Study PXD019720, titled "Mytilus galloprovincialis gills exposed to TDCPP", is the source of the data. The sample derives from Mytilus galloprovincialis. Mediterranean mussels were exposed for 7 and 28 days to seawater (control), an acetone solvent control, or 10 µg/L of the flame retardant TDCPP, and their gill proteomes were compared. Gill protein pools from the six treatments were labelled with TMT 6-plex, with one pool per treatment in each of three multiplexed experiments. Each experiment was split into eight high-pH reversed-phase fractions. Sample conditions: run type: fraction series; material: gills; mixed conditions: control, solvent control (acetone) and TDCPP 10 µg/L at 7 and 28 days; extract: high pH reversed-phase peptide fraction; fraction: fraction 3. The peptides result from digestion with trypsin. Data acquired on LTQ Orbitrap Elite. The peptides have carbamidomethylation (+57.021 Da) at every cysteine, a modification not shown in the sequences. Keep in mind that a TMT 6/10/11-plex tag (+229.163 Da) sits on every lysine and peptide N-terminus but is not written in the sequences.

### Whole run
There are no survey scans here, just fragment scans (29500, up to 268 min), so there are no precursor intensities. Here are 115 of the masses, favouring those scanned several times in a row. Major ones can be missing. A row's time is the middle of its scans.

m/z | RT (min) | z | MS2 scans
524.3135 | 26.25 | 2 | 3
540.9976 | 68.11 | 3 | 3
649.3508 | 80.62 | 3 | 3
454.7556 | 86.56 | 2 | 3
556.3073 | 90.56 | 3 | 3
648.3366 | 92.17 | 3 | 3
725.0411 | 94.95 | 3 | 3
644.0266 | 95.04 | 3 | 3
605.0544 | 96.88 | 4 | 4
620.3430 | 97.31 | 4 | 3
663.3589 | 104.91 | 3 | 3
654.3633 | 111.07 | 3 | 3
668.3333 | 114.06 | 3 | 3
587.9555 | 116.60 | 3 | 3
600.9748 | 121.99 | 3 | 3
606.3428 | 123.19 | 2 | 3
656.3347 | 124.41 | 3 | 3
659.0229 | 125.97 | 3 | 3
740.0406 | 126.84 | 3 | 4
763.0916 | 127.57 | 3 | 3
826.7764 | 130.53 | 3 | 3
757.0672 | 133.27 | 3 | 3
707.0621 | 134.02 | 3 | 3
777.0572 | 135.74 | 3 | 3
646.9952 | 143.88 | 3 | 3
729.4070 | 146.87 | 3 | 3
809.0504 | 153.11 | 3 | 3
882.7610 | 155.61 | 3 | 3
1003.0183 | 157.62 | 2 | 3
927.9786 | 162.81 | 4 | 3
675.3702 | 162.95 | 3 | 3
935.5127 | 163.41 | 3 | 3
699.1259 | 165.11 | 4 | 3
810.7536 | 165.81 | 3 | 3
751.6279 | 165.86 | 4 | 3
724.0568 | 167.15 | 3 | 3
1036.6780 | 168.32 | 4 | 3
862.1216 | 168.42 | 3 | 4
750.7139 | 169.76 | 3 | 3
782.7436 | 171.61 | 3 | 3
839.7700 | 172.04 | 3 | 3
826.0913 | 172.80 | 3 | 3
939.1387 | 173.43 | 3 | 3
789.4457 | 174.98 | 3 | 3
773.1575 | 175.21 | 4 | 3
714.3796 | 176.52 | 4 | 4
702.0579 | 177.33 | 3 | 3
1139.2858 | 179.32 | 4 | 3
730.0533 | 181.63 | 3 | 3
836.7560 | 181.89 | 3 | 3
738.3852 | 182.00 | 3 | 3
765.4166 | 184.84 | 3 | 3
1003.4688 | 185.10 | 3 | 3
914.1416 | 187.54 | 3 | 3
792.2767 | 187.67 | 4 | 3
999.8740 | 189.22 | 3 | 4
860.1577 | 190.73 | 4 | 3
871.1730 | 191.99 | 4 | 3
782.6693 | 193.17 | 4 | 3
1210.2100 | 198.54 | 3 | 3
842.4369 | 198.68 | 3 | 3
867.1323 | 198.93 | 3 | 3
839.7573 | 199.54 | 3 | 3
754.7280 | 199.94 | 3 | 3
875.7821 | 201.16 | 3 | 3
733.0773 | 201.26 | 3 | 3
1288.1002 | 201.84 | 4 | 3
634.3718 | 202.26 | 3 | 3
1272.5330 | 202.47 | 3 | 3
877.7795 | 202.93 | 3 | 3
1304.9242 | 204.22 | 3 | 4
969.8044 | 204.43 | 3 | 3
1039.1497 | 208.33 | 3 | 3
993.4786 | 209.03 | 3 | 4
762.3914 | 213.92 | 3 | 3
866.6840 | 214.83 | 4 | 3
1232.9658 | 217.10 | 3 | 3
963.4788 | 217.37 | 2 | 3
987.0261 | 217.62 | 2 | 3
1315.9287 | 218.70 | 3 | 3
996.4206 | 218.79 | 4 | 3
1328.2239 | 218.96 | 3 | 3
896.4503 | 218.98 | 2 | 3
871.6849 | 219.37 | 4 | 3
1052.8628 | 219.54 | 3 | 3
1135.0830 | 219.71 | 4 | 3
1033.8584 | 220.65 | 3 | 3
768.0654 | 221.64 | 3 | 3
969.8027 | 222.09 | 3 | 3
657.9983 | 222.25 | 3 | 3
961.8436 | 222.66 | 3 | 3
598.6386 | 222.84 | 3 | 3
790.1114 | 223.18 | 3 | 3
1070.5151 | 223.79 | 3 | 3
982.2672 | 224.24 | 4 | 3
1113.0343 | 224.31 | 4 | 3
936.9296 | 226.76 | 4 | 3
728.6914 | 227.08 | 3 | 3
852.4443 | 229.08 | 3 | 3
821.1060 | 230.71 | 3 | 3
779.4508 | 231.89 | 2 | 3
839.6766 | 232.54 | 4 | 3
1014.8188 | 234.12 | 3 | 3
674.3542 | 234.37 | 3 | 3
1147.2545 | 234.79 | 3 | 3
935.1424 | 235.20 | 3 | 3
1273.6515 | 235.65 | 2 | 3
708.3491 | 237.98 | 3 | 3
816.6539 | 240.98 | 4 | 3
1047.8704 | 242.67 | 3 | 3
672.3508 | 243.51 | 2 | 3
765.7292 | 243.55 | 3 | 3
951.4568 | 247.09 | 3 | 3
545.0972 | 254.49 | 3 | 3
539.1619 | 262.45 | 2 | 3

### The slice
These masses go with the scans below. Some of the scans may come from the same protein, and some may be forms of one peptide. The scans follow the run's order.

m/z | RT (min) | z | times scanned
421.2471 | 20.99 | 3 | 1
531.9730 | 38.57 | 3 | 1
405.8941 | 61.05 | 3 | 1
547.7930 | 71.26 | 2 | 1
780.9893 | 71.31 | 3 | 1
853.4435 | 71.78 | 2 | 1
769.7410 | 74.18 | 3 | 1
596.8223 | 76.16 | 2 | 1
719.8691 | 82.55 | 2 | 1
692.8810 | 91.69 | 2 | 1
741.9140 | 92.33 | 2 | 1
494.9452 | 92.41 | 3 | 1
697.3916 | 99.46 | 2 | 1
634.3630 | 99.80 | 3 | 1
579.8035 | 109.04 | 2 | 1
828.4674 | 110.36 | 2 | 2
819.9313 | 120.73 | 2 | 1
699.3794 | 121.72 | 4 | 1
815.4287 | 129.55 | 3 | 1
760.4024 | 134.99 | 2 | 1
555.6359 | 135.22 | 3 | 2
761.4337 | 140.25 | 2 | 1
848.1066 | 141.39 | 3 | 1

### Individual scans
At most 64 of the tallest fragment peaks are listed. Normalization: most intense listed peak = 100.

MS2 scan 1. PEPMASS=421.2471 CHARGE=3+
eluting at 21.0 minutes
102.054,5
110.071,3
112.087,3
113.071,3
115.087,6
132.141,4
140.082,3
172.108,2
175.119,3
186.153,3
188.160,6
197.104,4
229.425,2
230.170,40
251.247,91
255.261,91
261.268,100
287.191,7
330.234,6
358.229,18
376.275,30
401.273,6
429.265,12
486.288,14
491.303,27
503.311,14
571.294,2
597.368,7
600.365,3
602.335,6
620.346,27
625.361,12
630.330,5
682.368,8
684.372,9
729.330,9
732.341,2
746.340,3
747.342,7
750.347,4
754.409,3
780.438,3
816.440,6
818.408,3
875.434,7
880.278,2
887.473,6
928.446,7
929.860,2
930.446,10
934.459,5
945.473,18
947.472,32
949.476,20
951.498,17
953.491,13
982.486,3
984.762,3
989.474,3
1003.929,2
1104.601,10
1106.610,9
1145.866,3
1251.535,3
Peak identities: 376.275 = y1 +K; 491.303 = y2 +D; 620.346 = y3 +E; 287.191 = b1 +G; 358.229 = b2 +A; 429.265 = b3 +A; 486.288 = b4 +G; 602.335 = y3-H2O; 816.440 = y5-NH3; 887.473 = y6-NH3; 625.361 = b5-NH3; 754.409 = b6-NH3; 330.234 = a2; 401.273 = a3; 102.054 = imm. E; 112.087 = imm. R-NH3; 230.170 = whole tag
First choice: GAAGREDK, 99%
From: Tubulin polymerization-promoting protein family member 3 (MGAL_10B070910, A0A8B6EIH5)

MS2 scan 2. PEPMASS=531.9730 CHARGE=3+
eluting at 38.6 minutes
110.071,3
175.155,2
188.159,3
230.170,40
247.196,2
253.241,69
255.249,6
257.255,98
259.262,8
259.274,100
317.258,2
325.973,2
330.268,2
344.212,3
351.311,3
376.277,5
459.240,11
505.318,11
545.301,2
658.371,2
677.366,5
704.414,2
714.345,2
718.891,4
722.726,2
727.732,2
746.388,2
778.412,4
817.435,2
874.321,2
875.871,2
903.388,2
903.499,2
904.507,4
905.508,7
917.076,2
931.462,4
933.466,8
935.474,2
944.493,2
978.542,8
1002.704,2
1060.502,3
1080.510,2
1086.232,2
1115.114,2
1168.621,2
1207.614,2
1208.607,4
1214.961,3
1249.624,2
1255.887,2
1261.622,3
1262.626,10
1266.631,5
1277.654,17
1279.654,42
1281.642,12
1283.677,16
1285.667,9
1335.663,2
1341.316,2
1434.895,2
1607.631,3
Peak identities: 376.277 = y1 +K; 505.318 = y2 +E; 677.366 = y4 +GD; 778.412 = y5 +T; 344.212 = b1 +N; 459.240 = b2 +D; 545.301 = b6++; 230.170 = whole tag
First choice: NDKTGDEK, 90%
From: phosphoenolpyruvate carboxykinase (GTP) (MGAL_10B018446, A0A8B6CG53)

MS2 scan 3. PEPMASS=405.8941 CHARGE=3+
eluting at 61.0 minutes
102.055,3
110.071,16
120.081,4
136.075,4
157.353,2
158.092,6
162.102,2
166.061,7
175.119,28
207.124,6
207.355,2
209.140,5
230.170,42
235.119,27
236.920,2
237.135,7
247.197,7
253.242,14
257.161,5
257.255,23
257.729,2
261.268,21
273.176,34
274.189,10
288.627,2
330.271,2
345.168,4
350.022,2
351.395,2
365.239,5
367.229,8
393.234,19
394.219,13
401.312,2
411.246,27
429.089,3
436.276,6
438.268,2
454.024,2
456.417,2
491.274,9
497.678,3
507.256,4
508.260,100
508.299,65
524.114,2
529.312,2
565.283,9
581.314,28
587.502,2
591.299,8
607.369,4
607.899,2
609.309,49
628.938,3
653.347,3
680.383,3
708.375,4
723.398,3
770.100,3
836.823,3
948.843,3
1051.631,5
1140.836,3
Peak identities: 175.119 = y1 +R; 274.189 = y2 +V; 411.246 = y3 +H; 508.299 = y4 +P; 607.369 = y5 +V; 393.234 = b1 +Y; 508.260 = b2 +D; 609.309 = b3 +T; 708.375 = b4 +V; 158.092 = y1-NH3; 257.161 = y2-NH3; 394.219 = y3-NH3; 491.274 = y4-NH3; 591.299 = b3-H2O; 365.239 = a1; 581.314 = a3; 680.383 = a4; 207.124 = internal PH-CO; 209.140 = internal HV-CO; 235.119 = internal PH; 237.135 = internal HV; 110.071 = imm. H; 136.075 = imm. Y; 230.170 = whole tag
First choice: YDTVPHVR, 99%
From: phosphoenolpyruvate carboxykinase (GTP) (MGAL_10B018446, A0A8B6CG53)

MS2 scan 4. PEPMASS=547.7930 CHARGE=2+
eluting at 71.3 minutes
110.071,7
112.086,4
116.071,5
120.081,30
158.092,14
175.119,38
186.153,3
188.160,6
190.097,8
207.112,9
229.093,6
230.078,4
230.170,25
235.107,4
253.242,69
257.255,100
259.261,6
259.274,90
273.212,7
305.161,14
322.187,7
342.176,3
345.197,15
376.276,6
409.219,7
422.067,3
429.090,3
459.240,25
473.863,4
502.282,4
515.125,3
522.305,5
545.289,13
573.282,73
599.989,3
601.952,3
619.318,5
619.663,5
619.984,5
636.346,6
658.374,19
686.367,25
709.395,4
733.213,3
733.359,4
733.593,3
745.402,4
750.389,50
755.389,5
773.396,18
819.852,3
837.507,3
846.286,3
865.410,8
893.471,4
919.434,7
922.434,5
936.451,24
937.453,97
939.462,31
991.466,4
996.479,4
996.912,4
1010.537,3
Peak identities: 175.119 = y1 +R; 322.187 = y2 +F; 409.219 = y3 +S; 522.305 = y4 +I; 636.346 = y5 +N; 750.389 = y6 +N; 345.197 = b1 +D; 459.240 = b2 +N; 573.282 = b3 +N; 686.367 = b4 +I; 773.396 = b5 +S; 158.092 = y1-NH3; 305.161 = y2-NH3; 619.318 = y5-NH3; 733.359 = y6-NH3; 755.389 = b5-H2O; 545.289 = a3; 658.374 = a4; 745.402 = a5; 342.176 = internal NNI; 112.086 = imm. R-NH3; 120.081 = imm. F; 230.170 = whole tag
First choice: DNNISFR, 99%
From: glutamine--fructose-6-phosphate transaminase (isomerizing) (MGAL_10B057027, A0A8B6ETS8)

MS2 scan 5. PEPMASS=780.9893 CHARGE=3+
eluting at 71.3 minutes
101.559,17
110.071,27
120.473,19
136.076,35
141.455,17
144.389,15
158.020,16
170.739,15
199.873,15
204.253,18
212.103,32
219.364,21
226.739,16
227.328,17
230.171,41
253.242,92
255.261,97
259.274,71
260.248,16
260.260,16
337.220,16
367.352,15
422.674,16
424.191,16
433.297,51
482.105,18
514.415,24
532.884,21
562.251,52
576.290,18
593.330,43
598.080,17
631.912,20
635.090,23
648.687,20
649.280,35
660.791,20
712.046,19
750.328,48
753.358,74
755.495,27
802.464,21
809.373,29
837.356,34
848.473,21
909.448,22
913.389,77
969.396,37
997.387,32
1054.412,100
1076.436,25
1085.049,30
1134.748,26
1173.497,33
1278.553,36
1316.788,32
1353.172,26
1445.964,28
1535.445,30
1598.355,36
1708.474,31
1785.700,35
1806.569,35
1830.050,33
Peak identities: 433.297 = y2 +GK; 593.330 = y3 +C; 753.358 = y4 +C; 913.389 = y5 +C; 562.251 = b3 +GCD; 649.280 = b4 +S; 750.328 = b5 +T; 837.356 = b6 +S; 997.387 = b7 +C; 1054.412 = b8 +G; 969.396 = a7; 136.076 = imm. Y; 230.171 = whole tag
First choice: GCDSTSCGPNYCCCGK, 99%
From: Uncharacterized protein (MGAL_10B000413, A0A8B6DWJ0)

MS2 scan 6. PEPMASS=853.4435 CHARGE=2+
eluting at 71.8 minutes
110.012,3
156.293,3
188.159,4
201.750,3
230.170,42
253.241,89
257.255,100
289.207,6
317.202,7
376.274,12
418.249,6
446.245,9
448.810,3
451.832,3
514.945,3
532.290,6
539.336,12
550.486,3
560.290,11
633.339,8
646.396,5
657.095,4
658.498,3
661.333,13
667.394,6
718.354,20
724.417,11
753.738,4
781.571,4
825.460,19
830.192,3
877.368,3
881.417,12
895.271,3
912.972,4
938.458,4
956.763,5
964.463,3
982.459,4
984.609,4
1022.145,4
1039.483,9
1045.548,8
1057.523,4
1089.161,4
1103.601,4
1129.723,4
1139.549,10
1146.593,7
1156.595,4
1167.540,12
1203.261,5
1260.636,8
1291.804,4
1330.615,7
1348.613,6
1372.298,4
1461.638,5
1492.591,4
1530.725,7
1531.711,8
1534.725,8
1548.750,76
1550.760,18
Peak identities: 376.274 = y1 +K; 539.336 = y2 +Y; 667.394 = y3 +Q; 724.417 = y4 +G; 825.460 = y5 +T; 1045.548 = y7 +GY; 1146.593 = y8 +T; 1260.636 = y9 +N; 317.202 = b1 +S; 446.245 = b2 +E; 560.290 = b3 +N; 661.333 = b4 +T; 718.354 = b5 +G; 881.417 = b6 +Y; 982.459 = b7 +T; 1039.483 = b8 +G; 1167.540 = b9 +Q; 1330.615 = b10 +Y; 964.463 = b7-H2O; 289.207 = a1; 418.249 = a2; 532.290 = a3; 633.339 = a4; 1139.549 = a9; 230.170 = whole tag
First choice: SENTGYTGQYK, 99%
From: Tubulin polymerization-promoting protein family member 3 (MGAL_10B070910, A0A8B6EIH5)

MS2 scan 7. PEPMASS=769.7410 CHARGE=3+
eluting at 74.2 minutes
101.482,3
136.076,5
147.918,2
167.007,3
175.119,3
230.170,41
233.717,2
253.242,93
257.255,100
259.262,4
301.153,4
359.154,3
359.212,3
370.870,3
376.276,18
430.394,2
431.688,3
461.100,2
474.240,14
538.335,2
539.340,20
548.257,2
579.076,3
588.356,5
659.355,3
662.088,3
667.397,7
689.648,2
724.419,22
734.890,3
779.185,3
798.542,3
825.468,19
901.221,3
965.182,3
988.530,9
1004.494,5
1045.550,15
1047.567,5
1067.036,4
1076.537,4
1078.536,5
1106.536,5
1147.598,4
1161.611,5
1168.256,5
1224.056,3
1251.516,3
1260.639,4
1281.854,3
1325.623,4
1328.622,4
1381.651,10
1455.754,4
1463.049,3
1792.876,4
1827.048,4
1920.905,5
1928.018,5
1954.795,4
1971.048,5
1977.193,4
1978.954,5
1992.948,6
Compared with scan 6, this peptide measures about 601.33 Da heavier. Shared peaks include scan 6's y1, y2, y3, y4, y5, y7 and y9. Moved by the same mass: that scan's b2 to 1047.567 (b5 here), b3 to 1161.611 (b6 here).
Peak identities: 376.276 = y1 +K; 539.340 = y2 +Y; 667.397 = y3 +Q; 724.419 = y4 +G; 825.468 = y5 +T; 988.530 = y6 +Y; 1045.550 = y7 +G; 1260.639 = y9 +NT; 359.212 = b1 +E; 474.240 = b2 +D; 1047.567 = b5 +KSE; 1161.611 = b6 +N; 136.076 = imm. Y; 230.170 = whole tag
First choice: EDKSENTGYTGQYK, 99%
From: Tubulin polymerization-promoting protein family member 3 (MGAL_10B070910, A0A8B6EIH5)

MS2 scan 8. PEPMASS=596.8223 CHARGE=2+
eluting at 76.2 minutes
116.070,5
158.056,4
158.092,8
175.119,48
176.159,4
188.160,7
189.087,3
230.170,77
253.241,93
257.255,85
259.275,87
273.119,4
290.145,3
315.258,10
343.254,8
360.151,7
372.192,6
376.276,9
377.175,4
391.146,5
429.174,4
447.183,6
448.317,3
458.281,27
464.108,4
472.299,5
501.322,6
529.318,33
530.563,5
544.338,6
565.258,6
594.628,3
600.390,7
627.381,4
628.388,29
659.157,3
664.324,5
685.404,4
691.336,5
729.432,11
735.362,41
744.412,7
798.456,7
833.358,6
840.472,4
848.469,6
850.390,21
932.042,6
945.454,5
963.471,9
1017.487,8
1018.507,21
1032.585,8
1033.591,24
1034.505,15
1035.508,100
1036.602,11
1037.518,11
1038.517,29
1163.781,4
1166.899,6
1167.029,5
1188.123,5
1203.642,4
Peak identities: 175.119 = y1 +R; 290.145 = y2 +D; 377.175 = y3 +S; 565.258 = y5 +TS; 664.324 = y6 +V; 735.362 = y7 +A; 850.390 = y8 +D; 343.254 = b1 +L; 458.281 = b2 +D; 529.318 = b3 +A; 628.388 = b4 +V; 729.432 = b5 +T; 158.092 = y1-NH3; 273.119 = y2-NH3; 360.151 = y3-NH3; 447.183 = y4-NH3; 833.358 = y8-NH3; 798.456 = b6-H2O; 315.258 = a1; 501.322 = a3; 600.390 = a4; 391.146 = internal TSSD; 230.170 = whole tag
First choice: LDAVTSSDR, 99%
From: MICOS complex subunit MIC60 (MGAL_10B032260, A0A8B6F587)

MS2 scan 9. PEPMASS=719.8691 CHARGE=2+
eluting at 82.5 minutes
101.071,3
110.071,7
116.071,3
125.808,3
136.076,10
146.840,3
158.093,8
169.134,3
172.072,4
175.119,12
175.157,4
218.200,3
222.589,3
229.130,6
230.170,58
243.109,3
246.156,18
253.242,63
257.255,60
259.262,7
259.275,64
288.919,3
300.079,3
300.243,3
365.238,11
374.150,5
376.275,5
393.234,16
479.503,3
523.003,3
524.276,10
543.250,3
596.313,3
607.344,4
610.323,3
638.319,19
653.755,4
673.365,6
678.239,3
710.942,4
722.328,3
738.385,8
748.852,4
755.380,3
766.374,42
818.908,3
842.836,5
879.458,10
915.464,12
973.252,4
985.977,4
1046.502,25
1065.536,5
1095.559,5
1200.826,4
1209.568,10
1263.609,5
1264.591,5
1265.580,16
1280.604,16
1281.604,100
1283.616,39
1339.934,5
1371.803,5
Peak identities: 175.119 = y1 +R; 246.156 = y2 +A; 673.365 = y6; 915.464 = y8 +NQ; 1046.502 = y9 +M; 393.234 = b1 +Y; 524.276 = b2 +M; 638.319 = b3 +N; 766.374 = b4 +Q; 879.458 = b5 +L; 158.093 = y1-NH3; 229.130 = y2-NH3; 543.250 = y5-NH3; 365.238 = a1; 610.323 = a3; 738.385 = a4; 374.150 = internal MNQ; 101.071 = imm. Q; 136.076 = imm. Y; 230.170 = whole tag
First choice: YMNQLQGEAR, 99%
From: MICOS complex subunit MIC60 (MGAL_10B032260, A0A8B6F587)

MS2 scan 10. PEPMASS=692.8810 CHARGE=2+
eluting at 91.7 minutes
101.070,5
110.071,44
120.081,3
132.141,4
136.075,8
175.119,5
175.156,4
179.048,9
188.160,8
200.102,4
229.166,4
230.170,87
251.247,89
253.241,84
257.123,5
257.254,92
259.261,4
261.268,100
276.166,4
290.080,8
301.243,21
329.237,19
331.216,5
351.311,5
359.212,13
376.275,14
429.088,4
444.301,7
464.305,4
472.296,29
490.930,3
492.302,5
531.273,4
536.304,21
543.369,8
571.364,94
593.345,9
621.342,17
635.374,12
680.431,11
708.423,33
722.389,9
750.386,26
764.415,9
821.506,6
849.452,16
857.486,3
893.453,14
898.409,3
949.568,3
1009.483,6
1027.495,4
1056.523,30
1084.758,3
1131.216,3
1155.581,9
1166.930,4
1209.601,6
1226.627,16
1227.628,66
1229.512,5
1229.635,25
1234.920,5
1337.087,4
Peak identities: 376.275 = y1 +K; 536.304 = y2 +C; 635.374 = y3 +V; 764.415 = y4 +E; 893.453 = y5 +E; 1056.523 = y6 +Y; 329.237 = b1 +V; 492.302 = b2 +Y; 621.342 = b3 +E; 750.386 = b4 +E; 849.452 = b5 +V; 1009.483 = b6 +C; 301.243 = a1; 464.305 = a2; 593.345 = a3; 722.389 = a4; 136.075 = imm. Y; 230.170 = whole tag
First choice: VYEEVCK, 99%
From: Formimidoyltransferase-cyclodeaminase (MGAL_10B006279, A0A8B6BG81)

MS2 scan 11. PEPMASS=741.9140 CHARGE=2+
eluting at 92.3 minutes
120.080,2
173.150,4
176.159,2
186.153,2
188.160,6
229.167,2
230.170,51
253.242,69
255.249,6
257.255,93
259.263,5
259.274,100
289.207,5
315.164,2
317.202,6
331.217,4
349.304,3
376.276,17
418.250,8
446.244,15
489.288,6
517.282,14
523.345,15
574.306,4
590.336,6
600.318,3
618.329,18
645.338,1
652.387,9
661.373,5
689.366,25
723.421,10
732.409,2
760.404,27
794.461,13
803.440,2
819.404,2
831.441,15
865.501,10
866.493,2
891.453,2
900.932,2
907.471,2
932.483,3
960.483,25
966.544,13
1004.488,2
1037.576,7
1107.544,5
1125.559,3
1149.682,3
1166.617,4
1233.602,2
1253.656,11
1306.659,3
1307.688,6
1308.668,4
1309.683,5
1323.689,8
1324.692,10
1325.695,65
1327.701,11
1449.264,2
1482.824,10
Peak identities: 376.276 = y1 +K; 523.345 = y2 +F; 652.387 = y3 +E; 723.421 = y4 +A; 794.461 = y5 +A; 865.501 = y6 +A; 966.544 = y7 +T; 1037.576 = y8 +A; 1166.617 = y9 +E; 317.202 = b1 +S; 446.244 = b2 +E; 517.282 = b3 +A; 618.329 = b4 +T; 689.366 = b5 +A; 760.404 = b6 +A; 831.441 = b7 +A; 960.483 = b8 +E; 1107.544 = b9 +F; 600.318 = b4-H2O; 289.207 = a1; 418.250 = a2; 489.288 = a3; 590.336 = a4; 661.373 = a5; 732.409 = a6; 803.440 = a7; 932.483 = a8; 1482.824 = prec; 315.164 = internal ATAA; 120.080 = imm. F; 230.170 = whole tag
First choice: SEATAAAEFK, 99%
From: phosphoenolpyruvate carboxykinase (GTP) (MGAL_10B018446, A0A8B6CG53)

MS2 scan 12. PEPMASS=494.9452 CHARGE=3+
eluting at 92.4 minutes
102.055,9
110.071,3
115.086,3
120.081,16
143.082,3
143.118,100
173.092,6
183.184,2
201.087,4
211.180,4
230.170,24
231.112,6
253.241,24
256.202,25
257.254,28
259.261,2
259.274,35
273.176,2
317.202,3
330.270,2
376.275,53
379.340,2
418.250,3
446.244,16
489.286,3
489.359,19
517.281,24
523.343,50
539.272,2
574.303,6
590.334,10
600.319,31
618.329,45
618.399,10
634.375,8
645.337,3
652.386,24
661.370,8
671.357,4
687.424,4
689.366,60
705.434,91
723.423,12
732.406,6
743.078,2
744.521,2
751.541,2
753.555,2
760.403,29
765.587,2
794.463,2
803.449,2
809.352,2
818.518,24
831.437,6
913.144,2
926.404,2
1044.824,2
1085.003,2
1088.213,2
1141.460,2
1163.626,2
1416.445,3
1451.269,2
The same neutral mass as scan 11, at another charge and at about the same time. The peaks in common include scan 11's b5, b6, b7, y1, y2, y3, y4 and y5.
Peak identities: 376.275 = y1 +K; 523.343 = y2 +F; 652.386 = y3 +E; 723.423 = y4 +A; 794.463 = y5 +A; 317.202 = b1 +S; 446.244 = b2 +E; 517.281 = b3 +A; 618.329 = b4 +T; 689.366 = b5 +A; 760.403 = b6 +A; 831.437 = b7 +A; 634.375 = y3-H2O; 600.319 = b4-H2O; 671.357 = b5-H2O; 418.250 = a2; 489.286 = a3; 590.334 = a4; 661.370 = a5; 732.406 = a6; 803.449 = a7; 115.086 = internal AA-CO; 143.082 = internal AA; 173.092 = internal AT; 201.087 = internal EA; 102.055 = imm. E; 120.081 = imm. F; 230.170 = whole tag
First choice: SEATAAAEFK, 99%
From: phosphoenolpyruvate carboxykinase (GTP) (MGAL_10B018446, A0A8B6CG53)

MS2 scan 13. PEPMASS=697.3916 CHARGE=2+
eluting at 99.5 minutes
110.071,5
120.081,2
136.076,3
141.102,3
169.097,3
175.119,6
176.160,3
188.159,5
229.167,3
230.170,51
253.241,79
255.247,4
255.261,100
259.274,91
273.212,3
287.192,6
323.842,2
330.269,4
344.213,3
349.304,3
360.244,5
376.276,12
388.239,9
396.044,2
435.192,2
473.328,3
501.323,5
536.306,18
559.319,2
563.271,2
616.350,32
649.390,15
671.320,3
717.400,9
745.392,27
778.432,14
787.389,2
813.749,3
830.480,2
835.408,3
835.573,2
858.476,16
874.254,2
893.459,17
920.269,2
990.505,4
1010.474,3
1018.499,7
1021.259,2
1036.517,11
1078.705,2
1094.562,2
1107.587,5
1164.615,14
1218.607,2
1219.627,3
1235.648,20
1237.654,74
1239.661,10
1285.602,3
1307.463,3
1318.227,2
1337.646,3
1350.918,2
Peak identities: 376.276 = y1 +K; 536.306 = y2 +C; 649.390 = y3 +L; 778.432 = y4 +E; 893.459 = y5 +D; 1107.587 = y7 +TI; 287.192 = b1 +G; 388.239 = b2 +T; 501.323 = b3 +I; 616.350 = b4 +D; 745.392 = b5 +E; 858.476 = b6 +L; 1018.499 = b7 +C; 360.244 = a2; 473.328 = a3; 717.400 = a5; 830.480 = a6; 990.505 = a7; 230.170 = whole tag
First choice: GTIDELCK, 99%
From: EF-hand domain-containing protein (MGAL_10B062388, A0A8B6FT81)

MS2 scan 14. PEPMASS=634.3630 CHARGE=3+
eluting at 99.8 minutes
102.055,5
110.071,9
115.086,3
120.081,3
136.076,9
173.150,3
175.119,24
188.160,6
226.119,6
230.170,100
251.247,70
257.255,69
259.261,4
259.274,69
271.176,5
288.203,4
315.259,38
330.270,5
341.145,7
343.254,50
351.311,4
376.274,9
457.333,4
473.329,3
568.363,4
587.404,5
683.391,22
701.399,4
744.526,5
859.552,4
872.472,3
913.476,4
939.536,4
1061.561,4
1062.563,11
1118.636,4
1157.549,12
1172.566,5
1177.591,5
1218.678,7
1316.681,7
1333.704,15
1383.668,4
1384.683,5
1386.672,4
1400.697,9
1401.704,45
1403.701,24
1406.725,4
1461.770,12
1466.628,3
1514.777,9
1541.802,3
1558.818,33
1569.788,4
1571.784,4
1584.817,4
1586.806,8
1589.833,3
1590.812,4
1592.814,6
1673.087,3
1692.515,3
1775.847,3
Peak identities: 175.119 = y1 +R; 288.203 = y2 +L; 744.526 = y4 +KV; 859.552 = y5 +D; 1218.678 = y8 +TEE; 1333.704 = y9 +D; 1461.770 = y10 +Q; 1558.818 = y11 +P; 343.254 = b1 +L; 568.363 = b3 +PQ; 683.391 = b4 +D; 913.476 = b6 +TE; 1157.549 = b8 +ED; 271.176 = y2-NH3; 1316.681 = y9-NH3; 1541.802 = y11-NH3; 315.259 = a1; 341.145 = internal PQD; 701.399 = internal EDKV; 102.055 = imm. E; 230.170 = whole tag
First choice: LPQDTEEDKVLR, 99%
From: Formimidoyltransferase-cyclodeaminase (MGAL_10B006279, A0A8B6BG81)

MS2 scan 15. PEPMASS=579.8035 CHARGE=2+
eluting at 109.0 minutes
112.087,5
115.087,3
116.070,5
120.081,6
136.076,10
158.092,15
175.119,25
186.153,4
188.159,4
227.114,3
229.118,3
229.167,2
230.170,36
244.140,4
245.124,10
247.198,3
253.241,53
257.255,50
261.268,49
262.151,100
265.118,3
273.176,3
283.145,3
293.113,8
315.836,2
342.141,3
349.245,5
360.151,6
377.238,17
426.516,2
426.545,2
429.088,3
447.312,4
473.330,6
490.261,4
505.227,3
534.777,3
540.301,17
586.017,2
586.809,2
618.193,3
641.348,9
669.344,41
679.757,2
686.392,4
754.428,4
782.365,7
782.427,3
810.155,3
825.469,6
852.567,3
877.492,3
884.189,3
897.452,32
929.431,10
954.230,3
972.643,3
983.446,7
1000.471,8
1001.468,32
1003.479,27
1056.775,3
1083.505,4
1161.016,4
Peak identities: 175.119 = y1 +R; 262.151 = y2 +S; 490.261 = y4 +LD; 782.365 = y6 +YE; 377.238 = b1 +F; 540.301 = b2 +Y; 669.344 = b3 +E; 782.427 = b4 +L; 897.452 = b5 +D; 158.092 = y1-NH3; 244.140 = y2-H2O; 245.124 = y2-NH3; 360.151 = y3-NH3; 349.245 = a1; 641.348 = a3; 754.428 = a4; 229.118 = internal LD; 265.118 = internal YE-CO; 293.113 = internal YE; 112.087 = imm. R-NH3; 120.081 = imm. F; 136.076 = imm. Y; 230.170 = whole tag
First choice: FYELDSR, 99%
From: Formimidoyltransferase-cyclodeaminase (MGAL_10B006279, A0A8B6BG81)

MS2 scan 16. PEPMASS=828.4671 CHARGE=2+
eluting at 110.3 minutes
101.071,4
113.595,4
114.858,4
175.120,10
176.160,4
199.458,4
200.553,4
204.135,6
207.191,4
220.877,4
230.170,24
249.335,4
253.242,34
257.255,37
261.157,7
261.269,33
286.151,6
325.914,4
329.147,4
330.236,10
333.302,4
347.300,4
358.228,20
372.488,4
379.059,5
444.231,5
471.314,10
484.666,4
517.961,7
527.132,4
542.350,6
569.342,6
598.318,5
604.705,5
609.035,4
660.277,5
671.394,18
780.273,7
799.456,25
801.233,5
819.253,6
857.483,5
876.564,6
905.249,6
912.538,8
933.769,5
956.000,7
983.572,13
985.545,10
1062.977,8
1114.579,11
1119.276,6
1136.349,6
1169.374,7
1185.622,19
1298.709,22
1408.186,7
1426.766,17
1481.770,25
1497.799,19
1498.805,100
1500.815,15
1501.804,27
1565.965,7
Peak identities: 175.120 = y1 +R; 857.483 = y7; 985.545 = y8 +Q; 1114.579 = y9 +E; 1185.622 = y10 +A; 1298.709 = y11 +L; 358.228 = b1 +Q; 471.314 = b2 +L; 542.350 = b3 +A; 671.394 = b4 +E; 799.456 = b5 +Q; 912.538 = b6 +I; 983.572 = b7 +A; 286.151 = y2-NH3; 330.236 = a1; 329.147 = internal AEQ; 101.071 = imm. Q; 230.170 = whole tag
First choice: QLAEQIALEQQR, 99%
From: MICOS complex subunit MIC60 (MGAL_10B032260, A0A8B6F587)

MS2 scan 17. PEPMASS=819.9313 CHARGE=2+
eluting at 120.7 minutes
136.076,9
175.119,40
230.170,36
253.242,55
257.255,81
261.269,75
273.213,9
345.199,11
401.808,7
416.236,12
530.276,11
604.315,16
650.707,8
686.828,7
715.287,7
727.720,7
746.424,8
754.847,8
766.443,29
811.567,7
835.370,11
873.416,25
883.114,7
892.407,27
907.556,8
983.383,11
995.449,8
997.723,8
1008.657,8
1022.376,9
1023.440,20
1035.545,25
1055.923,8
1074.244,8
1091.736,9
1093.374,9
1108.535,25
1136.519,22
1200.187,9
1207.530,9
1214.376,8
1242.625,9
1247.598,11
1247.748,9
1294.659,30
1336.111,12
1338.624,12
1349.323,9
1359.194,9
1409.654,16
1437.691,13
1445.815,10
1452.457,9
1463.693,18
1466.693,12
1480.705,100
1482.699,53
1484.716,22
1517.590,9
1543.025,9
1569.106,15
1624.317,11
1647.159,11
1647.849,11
Peak identities: 175.119 = y1 +R; 766.443 = y6; 1035.545 = y9 +PGD; 1294.659 = y12 +ATS; 345.199 = b1 +D; 416.236 = b2 +A; 604.315 = b4 +TS; 873.416 = b7 +PGD; 136.076 = imm. Y; 230.170 = whole tag
First choice: DATSPGDYTLTLR, 90%
From: Phosphoinositide-3-kinase, regulatory subunit (MGAL_10B072338, A0A8B6DN75)
Probable co-eluting peptide: AGGDCTTMLVLDR (2+), giving 530.276 = b4; 746.424 = y6; 892.407 = b7; 1023.440 = b8

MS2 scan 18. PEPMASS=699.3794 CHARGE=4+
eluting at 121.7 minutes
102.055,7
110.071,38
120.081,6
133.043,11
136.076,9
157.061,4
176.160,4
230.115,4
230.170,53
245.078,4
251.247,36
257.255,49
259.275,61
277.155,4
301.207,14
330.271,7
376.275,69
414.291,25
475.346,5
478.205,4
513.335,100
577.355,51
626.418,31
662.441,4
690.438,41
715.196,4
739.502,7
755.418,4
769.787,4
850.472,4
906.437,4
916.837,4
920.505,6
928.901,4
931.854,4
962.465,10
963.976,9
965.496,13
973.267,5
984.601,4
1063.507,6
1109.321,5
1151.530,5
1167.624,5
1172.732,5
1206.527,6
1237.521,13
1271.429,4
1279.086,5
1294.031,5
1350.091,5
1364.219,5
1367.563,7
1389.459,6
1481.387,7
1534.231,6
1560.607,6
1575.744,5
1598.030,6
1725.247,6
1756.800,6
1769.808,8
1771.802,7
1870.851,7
Peak identities: 376.275 = y1 +K; 513.335 = y2 +H; 626.418 = y3 +I; 739.502 = y4 +I; 301.207 = b1 +A; 414.291 = b2 +L; 577.355 = b3 +Y; 690.438 = b4 +I; 850.472 = b5 +C; 965.496 = b6 +D; 963.976 = b13++; 662.441 = a4; 245.078 = internal DE; 277.155 = internal LY; 102.055 = imm. E; 110.071 = imm. H; 133.043 = imm. C(cam); 136.076 = imm. Y; 230.170 = whole tag
First choice: ALYICDGSKEESDEIIHK, 99%
From: phosphoenolpyruvate carboxykinase (GTP) (MGAL_10B018446, A0A8B6CG53)

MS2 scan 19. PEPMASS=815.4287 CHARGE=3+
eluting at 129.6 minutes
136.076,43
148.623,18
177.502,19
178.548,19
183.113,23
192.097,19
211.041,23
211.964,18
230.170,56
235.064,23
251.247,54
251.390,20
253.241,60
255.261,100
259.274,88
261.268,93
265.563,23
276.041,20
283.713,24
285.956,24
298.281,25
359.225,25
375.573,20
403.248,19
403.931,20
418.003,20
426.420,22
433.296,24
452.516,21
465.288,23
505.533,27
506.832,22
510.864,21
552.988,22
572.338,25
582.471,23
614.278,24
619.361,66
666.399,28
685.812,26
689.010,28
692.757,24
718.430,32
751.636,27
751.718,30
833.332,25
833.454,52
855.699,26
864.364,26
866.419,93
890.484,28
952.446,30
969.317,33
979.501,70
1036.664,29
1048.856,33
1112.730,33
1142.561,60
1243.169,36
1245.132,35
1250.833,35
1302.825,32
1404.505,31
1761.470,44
Peak identities: 433.296 = y2 +GK; 619.361 = y4 +GE; 718.430 = y5 +V; 833.454 = y6 +D; 866.419 = b6; 979.501 = b7 +L; 1142.561 = b8 +Y; 136.076 = imm. Y; 230.170 = whole tag
First choice: HPDADTLYLEQVDVGEGK, 90%
From: Aminoacyl tRNA synthase complex-interacting multifunctional protein 1 (MGAL_10B085889, A0A8B6ECU5)

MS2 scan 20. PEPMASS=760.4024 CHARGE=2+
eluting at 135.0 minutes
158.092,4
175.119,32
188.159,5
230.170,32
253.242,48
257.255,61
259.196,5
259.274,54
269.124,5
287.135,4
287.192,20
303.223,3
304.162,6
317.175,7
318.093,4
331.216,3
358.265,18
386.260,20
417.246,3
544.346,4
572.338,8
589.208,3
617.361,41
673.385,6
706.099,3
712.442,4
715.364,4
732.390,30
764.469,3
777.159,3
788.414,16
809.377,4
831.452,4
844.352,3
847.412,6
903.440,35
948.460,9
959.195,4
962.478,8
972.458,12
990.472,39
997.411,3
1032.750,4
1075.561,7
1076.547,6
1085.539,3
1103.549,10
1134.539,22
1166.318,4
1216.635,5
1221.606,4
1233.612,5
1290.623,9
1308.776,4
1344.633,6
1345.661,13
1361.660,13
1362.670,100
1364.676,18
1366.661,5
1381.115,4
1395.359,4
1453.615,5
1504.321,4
Peak identities: 175.119 = y1 +R; 304.162 = y2 +E; 417.246 = y3 +I; 617.361 = y5 +SL; 732.390 = y6 +D; 847.412 = y7 +D; 948.460 = y8 +T; 1134.539 = y9 +W; 1233.612 = y10 +V; 287.192 = b1 +G; 386.260 = b2 +V; 572.338 = b3 +W; 673.385 = b4 +T; 788.414 = b5 +D; 903.440 = b6 +D; 990.472 = b7 +S; 1103.549 = b8 +L; 1216.635 = b9 +I; 158.092 = y1-NH3; 287.135 = y2-NH3; 715.364 = y6-NH3; 972.458 = b7-H2O; 1085.539 = b8-H2O; 259.196 = a1; 358.265 = a2; 544.346 = a3; 962.478 = a7; 1075.561 = a8; 318.093 = internal DDS; 230.170 = whole tag
First choice: GVWTDDSLIER, 99%
From: MICOS complex subunit MIC60 (MGAL_10B032260, A0A8B6F587)

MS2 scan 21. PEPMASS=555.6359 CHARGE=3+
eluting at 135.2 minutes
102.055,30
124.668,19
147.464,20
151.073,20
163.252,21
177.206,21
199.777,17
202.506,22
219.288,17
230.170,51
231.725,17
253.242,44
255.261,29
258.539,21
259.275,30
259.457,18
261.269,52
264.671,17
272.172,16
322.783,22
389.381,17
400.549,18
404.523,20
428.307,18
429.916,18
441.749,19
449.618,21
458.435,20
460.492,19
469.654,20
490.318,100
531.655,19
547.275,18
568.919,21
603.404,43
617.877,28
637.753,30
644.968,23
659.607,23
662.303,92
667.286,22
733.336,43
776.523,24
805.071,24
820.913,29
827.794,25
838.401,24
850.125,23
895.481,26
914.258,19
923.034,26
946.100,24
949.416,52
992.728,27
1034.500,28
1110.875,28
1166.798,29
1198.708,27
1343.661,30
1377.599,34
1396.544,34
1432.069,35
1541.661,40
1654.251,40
Peak identities: 490.318 = y2 +NK; 603.404 = y3 +L; 547.275 = b3 +AMD; 662.303 = b4 +D; 733.336 = b5 +A; 949.416 = b7 +SE; 102.055 = imm. E; 230.170 = whole tag
First choice: AMDDASEILNK, 99%
From: MICOS complex subunit MIC60 (MGAL_10B032260, A0A8B6F587)

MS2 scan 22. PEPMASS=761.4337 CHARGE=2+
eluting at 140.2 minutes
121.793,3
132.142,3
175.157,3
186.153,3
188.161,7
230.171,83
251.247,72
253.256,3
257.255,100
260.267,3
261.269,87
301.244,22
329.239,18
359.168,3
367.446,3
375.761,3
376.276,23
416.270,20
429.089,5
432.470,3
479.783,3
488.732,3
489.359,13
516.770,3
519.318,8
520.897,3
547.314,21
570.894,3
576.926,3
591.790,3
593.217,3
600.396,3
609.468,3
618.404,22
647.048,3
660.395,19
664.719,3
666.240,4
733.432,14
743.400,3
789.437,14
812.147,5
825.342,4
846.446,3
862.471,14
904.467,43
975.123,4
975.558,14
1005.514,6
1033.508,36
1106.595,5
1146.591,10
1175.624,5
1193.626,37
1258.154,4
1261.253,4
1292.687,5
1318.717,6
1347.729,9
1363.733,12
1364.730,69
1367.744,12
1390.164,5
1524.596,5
Peak identities: 376.276 = y1 +K; 489.359 = y2 +I; 618.404 = y3 +E; 733.432 = y4 +D; 862.471 = y5 +E; 975.558 = y6 +L; 1106.595 = y7 +M; 1193.626 = y8 +S; 329.239 = b1 +V; 416.270 = b2 +S; 547.314 = b3 +M; 660.395 = b4 +L; 789.437 = b5 +E; 904.467 = b6 +D; 1033.508 = b7 +E; 1146.591 = b8 +I; 600.396 = y3-H2O; 1175.624 = y8-H2O; 301.244 = a1; 519.318 = a3; 1005.514 = a7; 230.171 = whole tag
First choice: VSMLEDEIK, 99%
From: glutamine--fructose-6-phosphate transaminase (isomerizing) (MGAL_10B057027, A0A8B6ETS8)

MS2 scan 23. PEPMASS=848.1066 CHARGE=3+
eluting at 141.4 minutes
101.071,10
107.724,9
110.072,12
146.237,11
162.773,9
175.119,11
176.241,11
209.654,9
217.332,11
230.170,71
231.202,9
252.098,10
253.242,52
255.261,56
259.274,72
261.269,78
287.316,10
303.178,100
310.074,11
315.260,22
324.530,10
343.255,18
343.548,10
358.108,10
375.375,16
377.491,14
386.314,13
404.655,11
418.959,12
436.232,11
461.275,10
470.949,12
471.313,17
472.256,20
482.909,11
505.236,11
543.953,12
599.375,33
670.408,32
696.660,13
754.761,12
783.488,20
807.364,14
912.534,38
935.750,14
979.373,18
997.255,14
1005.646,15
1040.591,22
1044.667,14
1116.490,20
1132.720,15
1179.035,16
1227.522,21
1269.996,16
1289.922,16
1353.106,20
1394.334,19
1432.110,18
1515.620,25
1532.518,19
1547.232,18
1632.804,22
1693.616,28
Peak identities: 175.119 = y1 +R; 303.178 = y2 +Q; 505.236 = y4 +SD; 343.255 = b1 +I; 471.313 = b2 +Q; 599.375 = b3 +Q; 670.408 = b4 +A; 783.488 = b5 +L; 912.534 = b6 +E; 1040.591 = b7 +Q; 1116.490 = y9-NH3; 315.260 = a1; 101.071 = imm. Q; 230.170 = whole tag
First choice: IQQALEQQIQEDDRLSDQR, 99%
From: MICOS complex subunit MIC60 (MGAL_10B032260, A0A8B6F587)

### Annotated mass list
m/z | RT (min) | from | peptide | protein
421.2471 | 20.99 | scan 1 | GAAGREDK | Tubulin polymerization-promoting protein family member 3 (A0A8B6EIH5)
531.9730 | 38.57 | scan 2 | NDKTGDEK | phosphoenolpyruvate carboxykinase (GTP) (A0A8B6CG53)
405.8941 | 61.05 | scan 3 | YDTVPHVR | phosphoenolpyruvate carboxykinase (GTP) (A0A8B6CG53)
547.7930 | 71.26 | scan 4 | DNNISFR | glutamine--fructose-6-phosphate transaminase (isomerizing) (A0A8B6ETS8)
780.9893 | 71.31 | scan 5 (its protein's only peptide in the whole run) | GCDSTSCGPNYCCCGK | Uncharacterized protein (A0A8B6DWJ0) (rests on one peptide)
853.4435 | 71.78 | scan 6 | SENTGYTGQYK | Tubulin polymerization-promoting protein family member 3 (A0A8B6EIH5)
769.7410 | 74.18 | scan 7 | EDKSENTGYTGQYK | Tubulin polymerization-promoting protein family member 3 (A0A8B6EIH5)
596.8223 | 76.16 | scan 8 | LDAVTSSDR | MICOS complex subunit MIC60 (A0A8B6F587)
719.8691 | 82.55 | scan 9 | YMNQLQGEAR | MICOS complex subunit MIC60 (A0A8B6F587)
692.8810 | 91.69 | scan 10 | VYEEVCK | Formimidoyltransferase-cyclodeaminase (A0A8B6BG81)
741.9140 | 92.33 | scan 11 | SEATAAAEFK | phosphoenolpyruvate carboxykinase (GTP) (A0A8B6CG53)
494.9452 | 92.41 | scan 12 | SEATAAAEFK | phosphoenolpyruvate carboxykinase (GTP) (A0A8B6CG53)
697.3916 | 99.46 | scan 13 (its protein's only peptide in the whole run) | GTIDELCK | EF-hand domain-containing protein (A0A8B6FT81) (rests on one peptide)
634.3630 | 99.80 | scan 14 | LPQDTEEDKVLR | Formimidoyltransferase-cyclodeaminase (A0A8B6BG81)
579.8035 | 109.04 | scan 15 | FYELDSR | Formimidoyltransferase-cyclodeaminase (A0A8B6BG81)
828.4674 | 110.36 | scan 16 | QLAEQIALEQQR | MICOS complex subunit MIC60 (A0A8B6F587)
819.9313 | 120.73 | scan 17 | DATSPGDYTLTLR | Phosphoinositide-3-kinase, regulatory subunit (A0A8B6DN75)
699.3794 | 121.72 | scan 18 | ALYICDGSKEESDEIIHK | phosphoenolpyruvate carboxykinase (GTP) (A0A8B6CG53)
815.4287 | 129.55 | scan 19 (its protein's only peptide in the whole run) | HPDADTLYLEQVDVGEGK | Aminoacyl tRNA synthase complex-interacting multifunctional protein 1 (A0A8B6ECU5) (rests on one peptide)
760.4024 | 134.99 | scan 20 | GVWTDDSLIER | MICOS complex subunit MIC60 (A0A8B6F587)
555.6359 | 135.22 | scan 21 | AMDDASEILNK | MICOS complex subunit MIC60 (A0A8B6F587)
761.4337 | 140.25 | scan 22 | VSMLEDEIK | glutamine--fructose-6-phosphate transaminase (isomerizing) (A0A8B6ETS8)
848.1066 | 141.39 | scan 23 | IQQALEQQIQEDDRLSDQR | MICOS complex subunit MIC60 (A0A8B6F587)

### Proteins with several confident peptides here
- Scans 1, 6 and 7: 3 peptides of Tubulin polymerization-promoting protein family member 3 (MGAL_10B070910, A0A8B6EIH5). These scans cover residues 153-171 of its 179 residues.
- Scans 2, 3, 11, 12 and 18: 4 peptides of phosphoenolpyruvate carboxykinase (GTP) (MGAL_10B018446, A0A8B6CG53). These scans cover residues 63-80, 121-128, 294-301 and 485-494 of its 646 residues.
- Scans 4 and 22: 2 peptides of glutamine--fructose-6-phosphate transaminase (isomerizing) (MGAL_10B057027, A0A8B6ETS8). These scans cover residues 71-79 and 170-176 of its 207 residues.
- Scans 8, 9, 16, 20, 21 and 23: 6 peptides of MICOS complex subunit MIC60 (MGAL_10B032260, A0A8B6F587). These scans cover residues 232-242, 257-265, 384-414, 584-594 and 670-679 of its 715 residues.
- Scans 10, 14 and 15: 3 peptides of Formimidoyltransferase-cyclodeaminase (MGAL_10B006279, A0A8B6BG81). These scans cover residues 267-273, 423-429 and 464-475 of its 580 residues.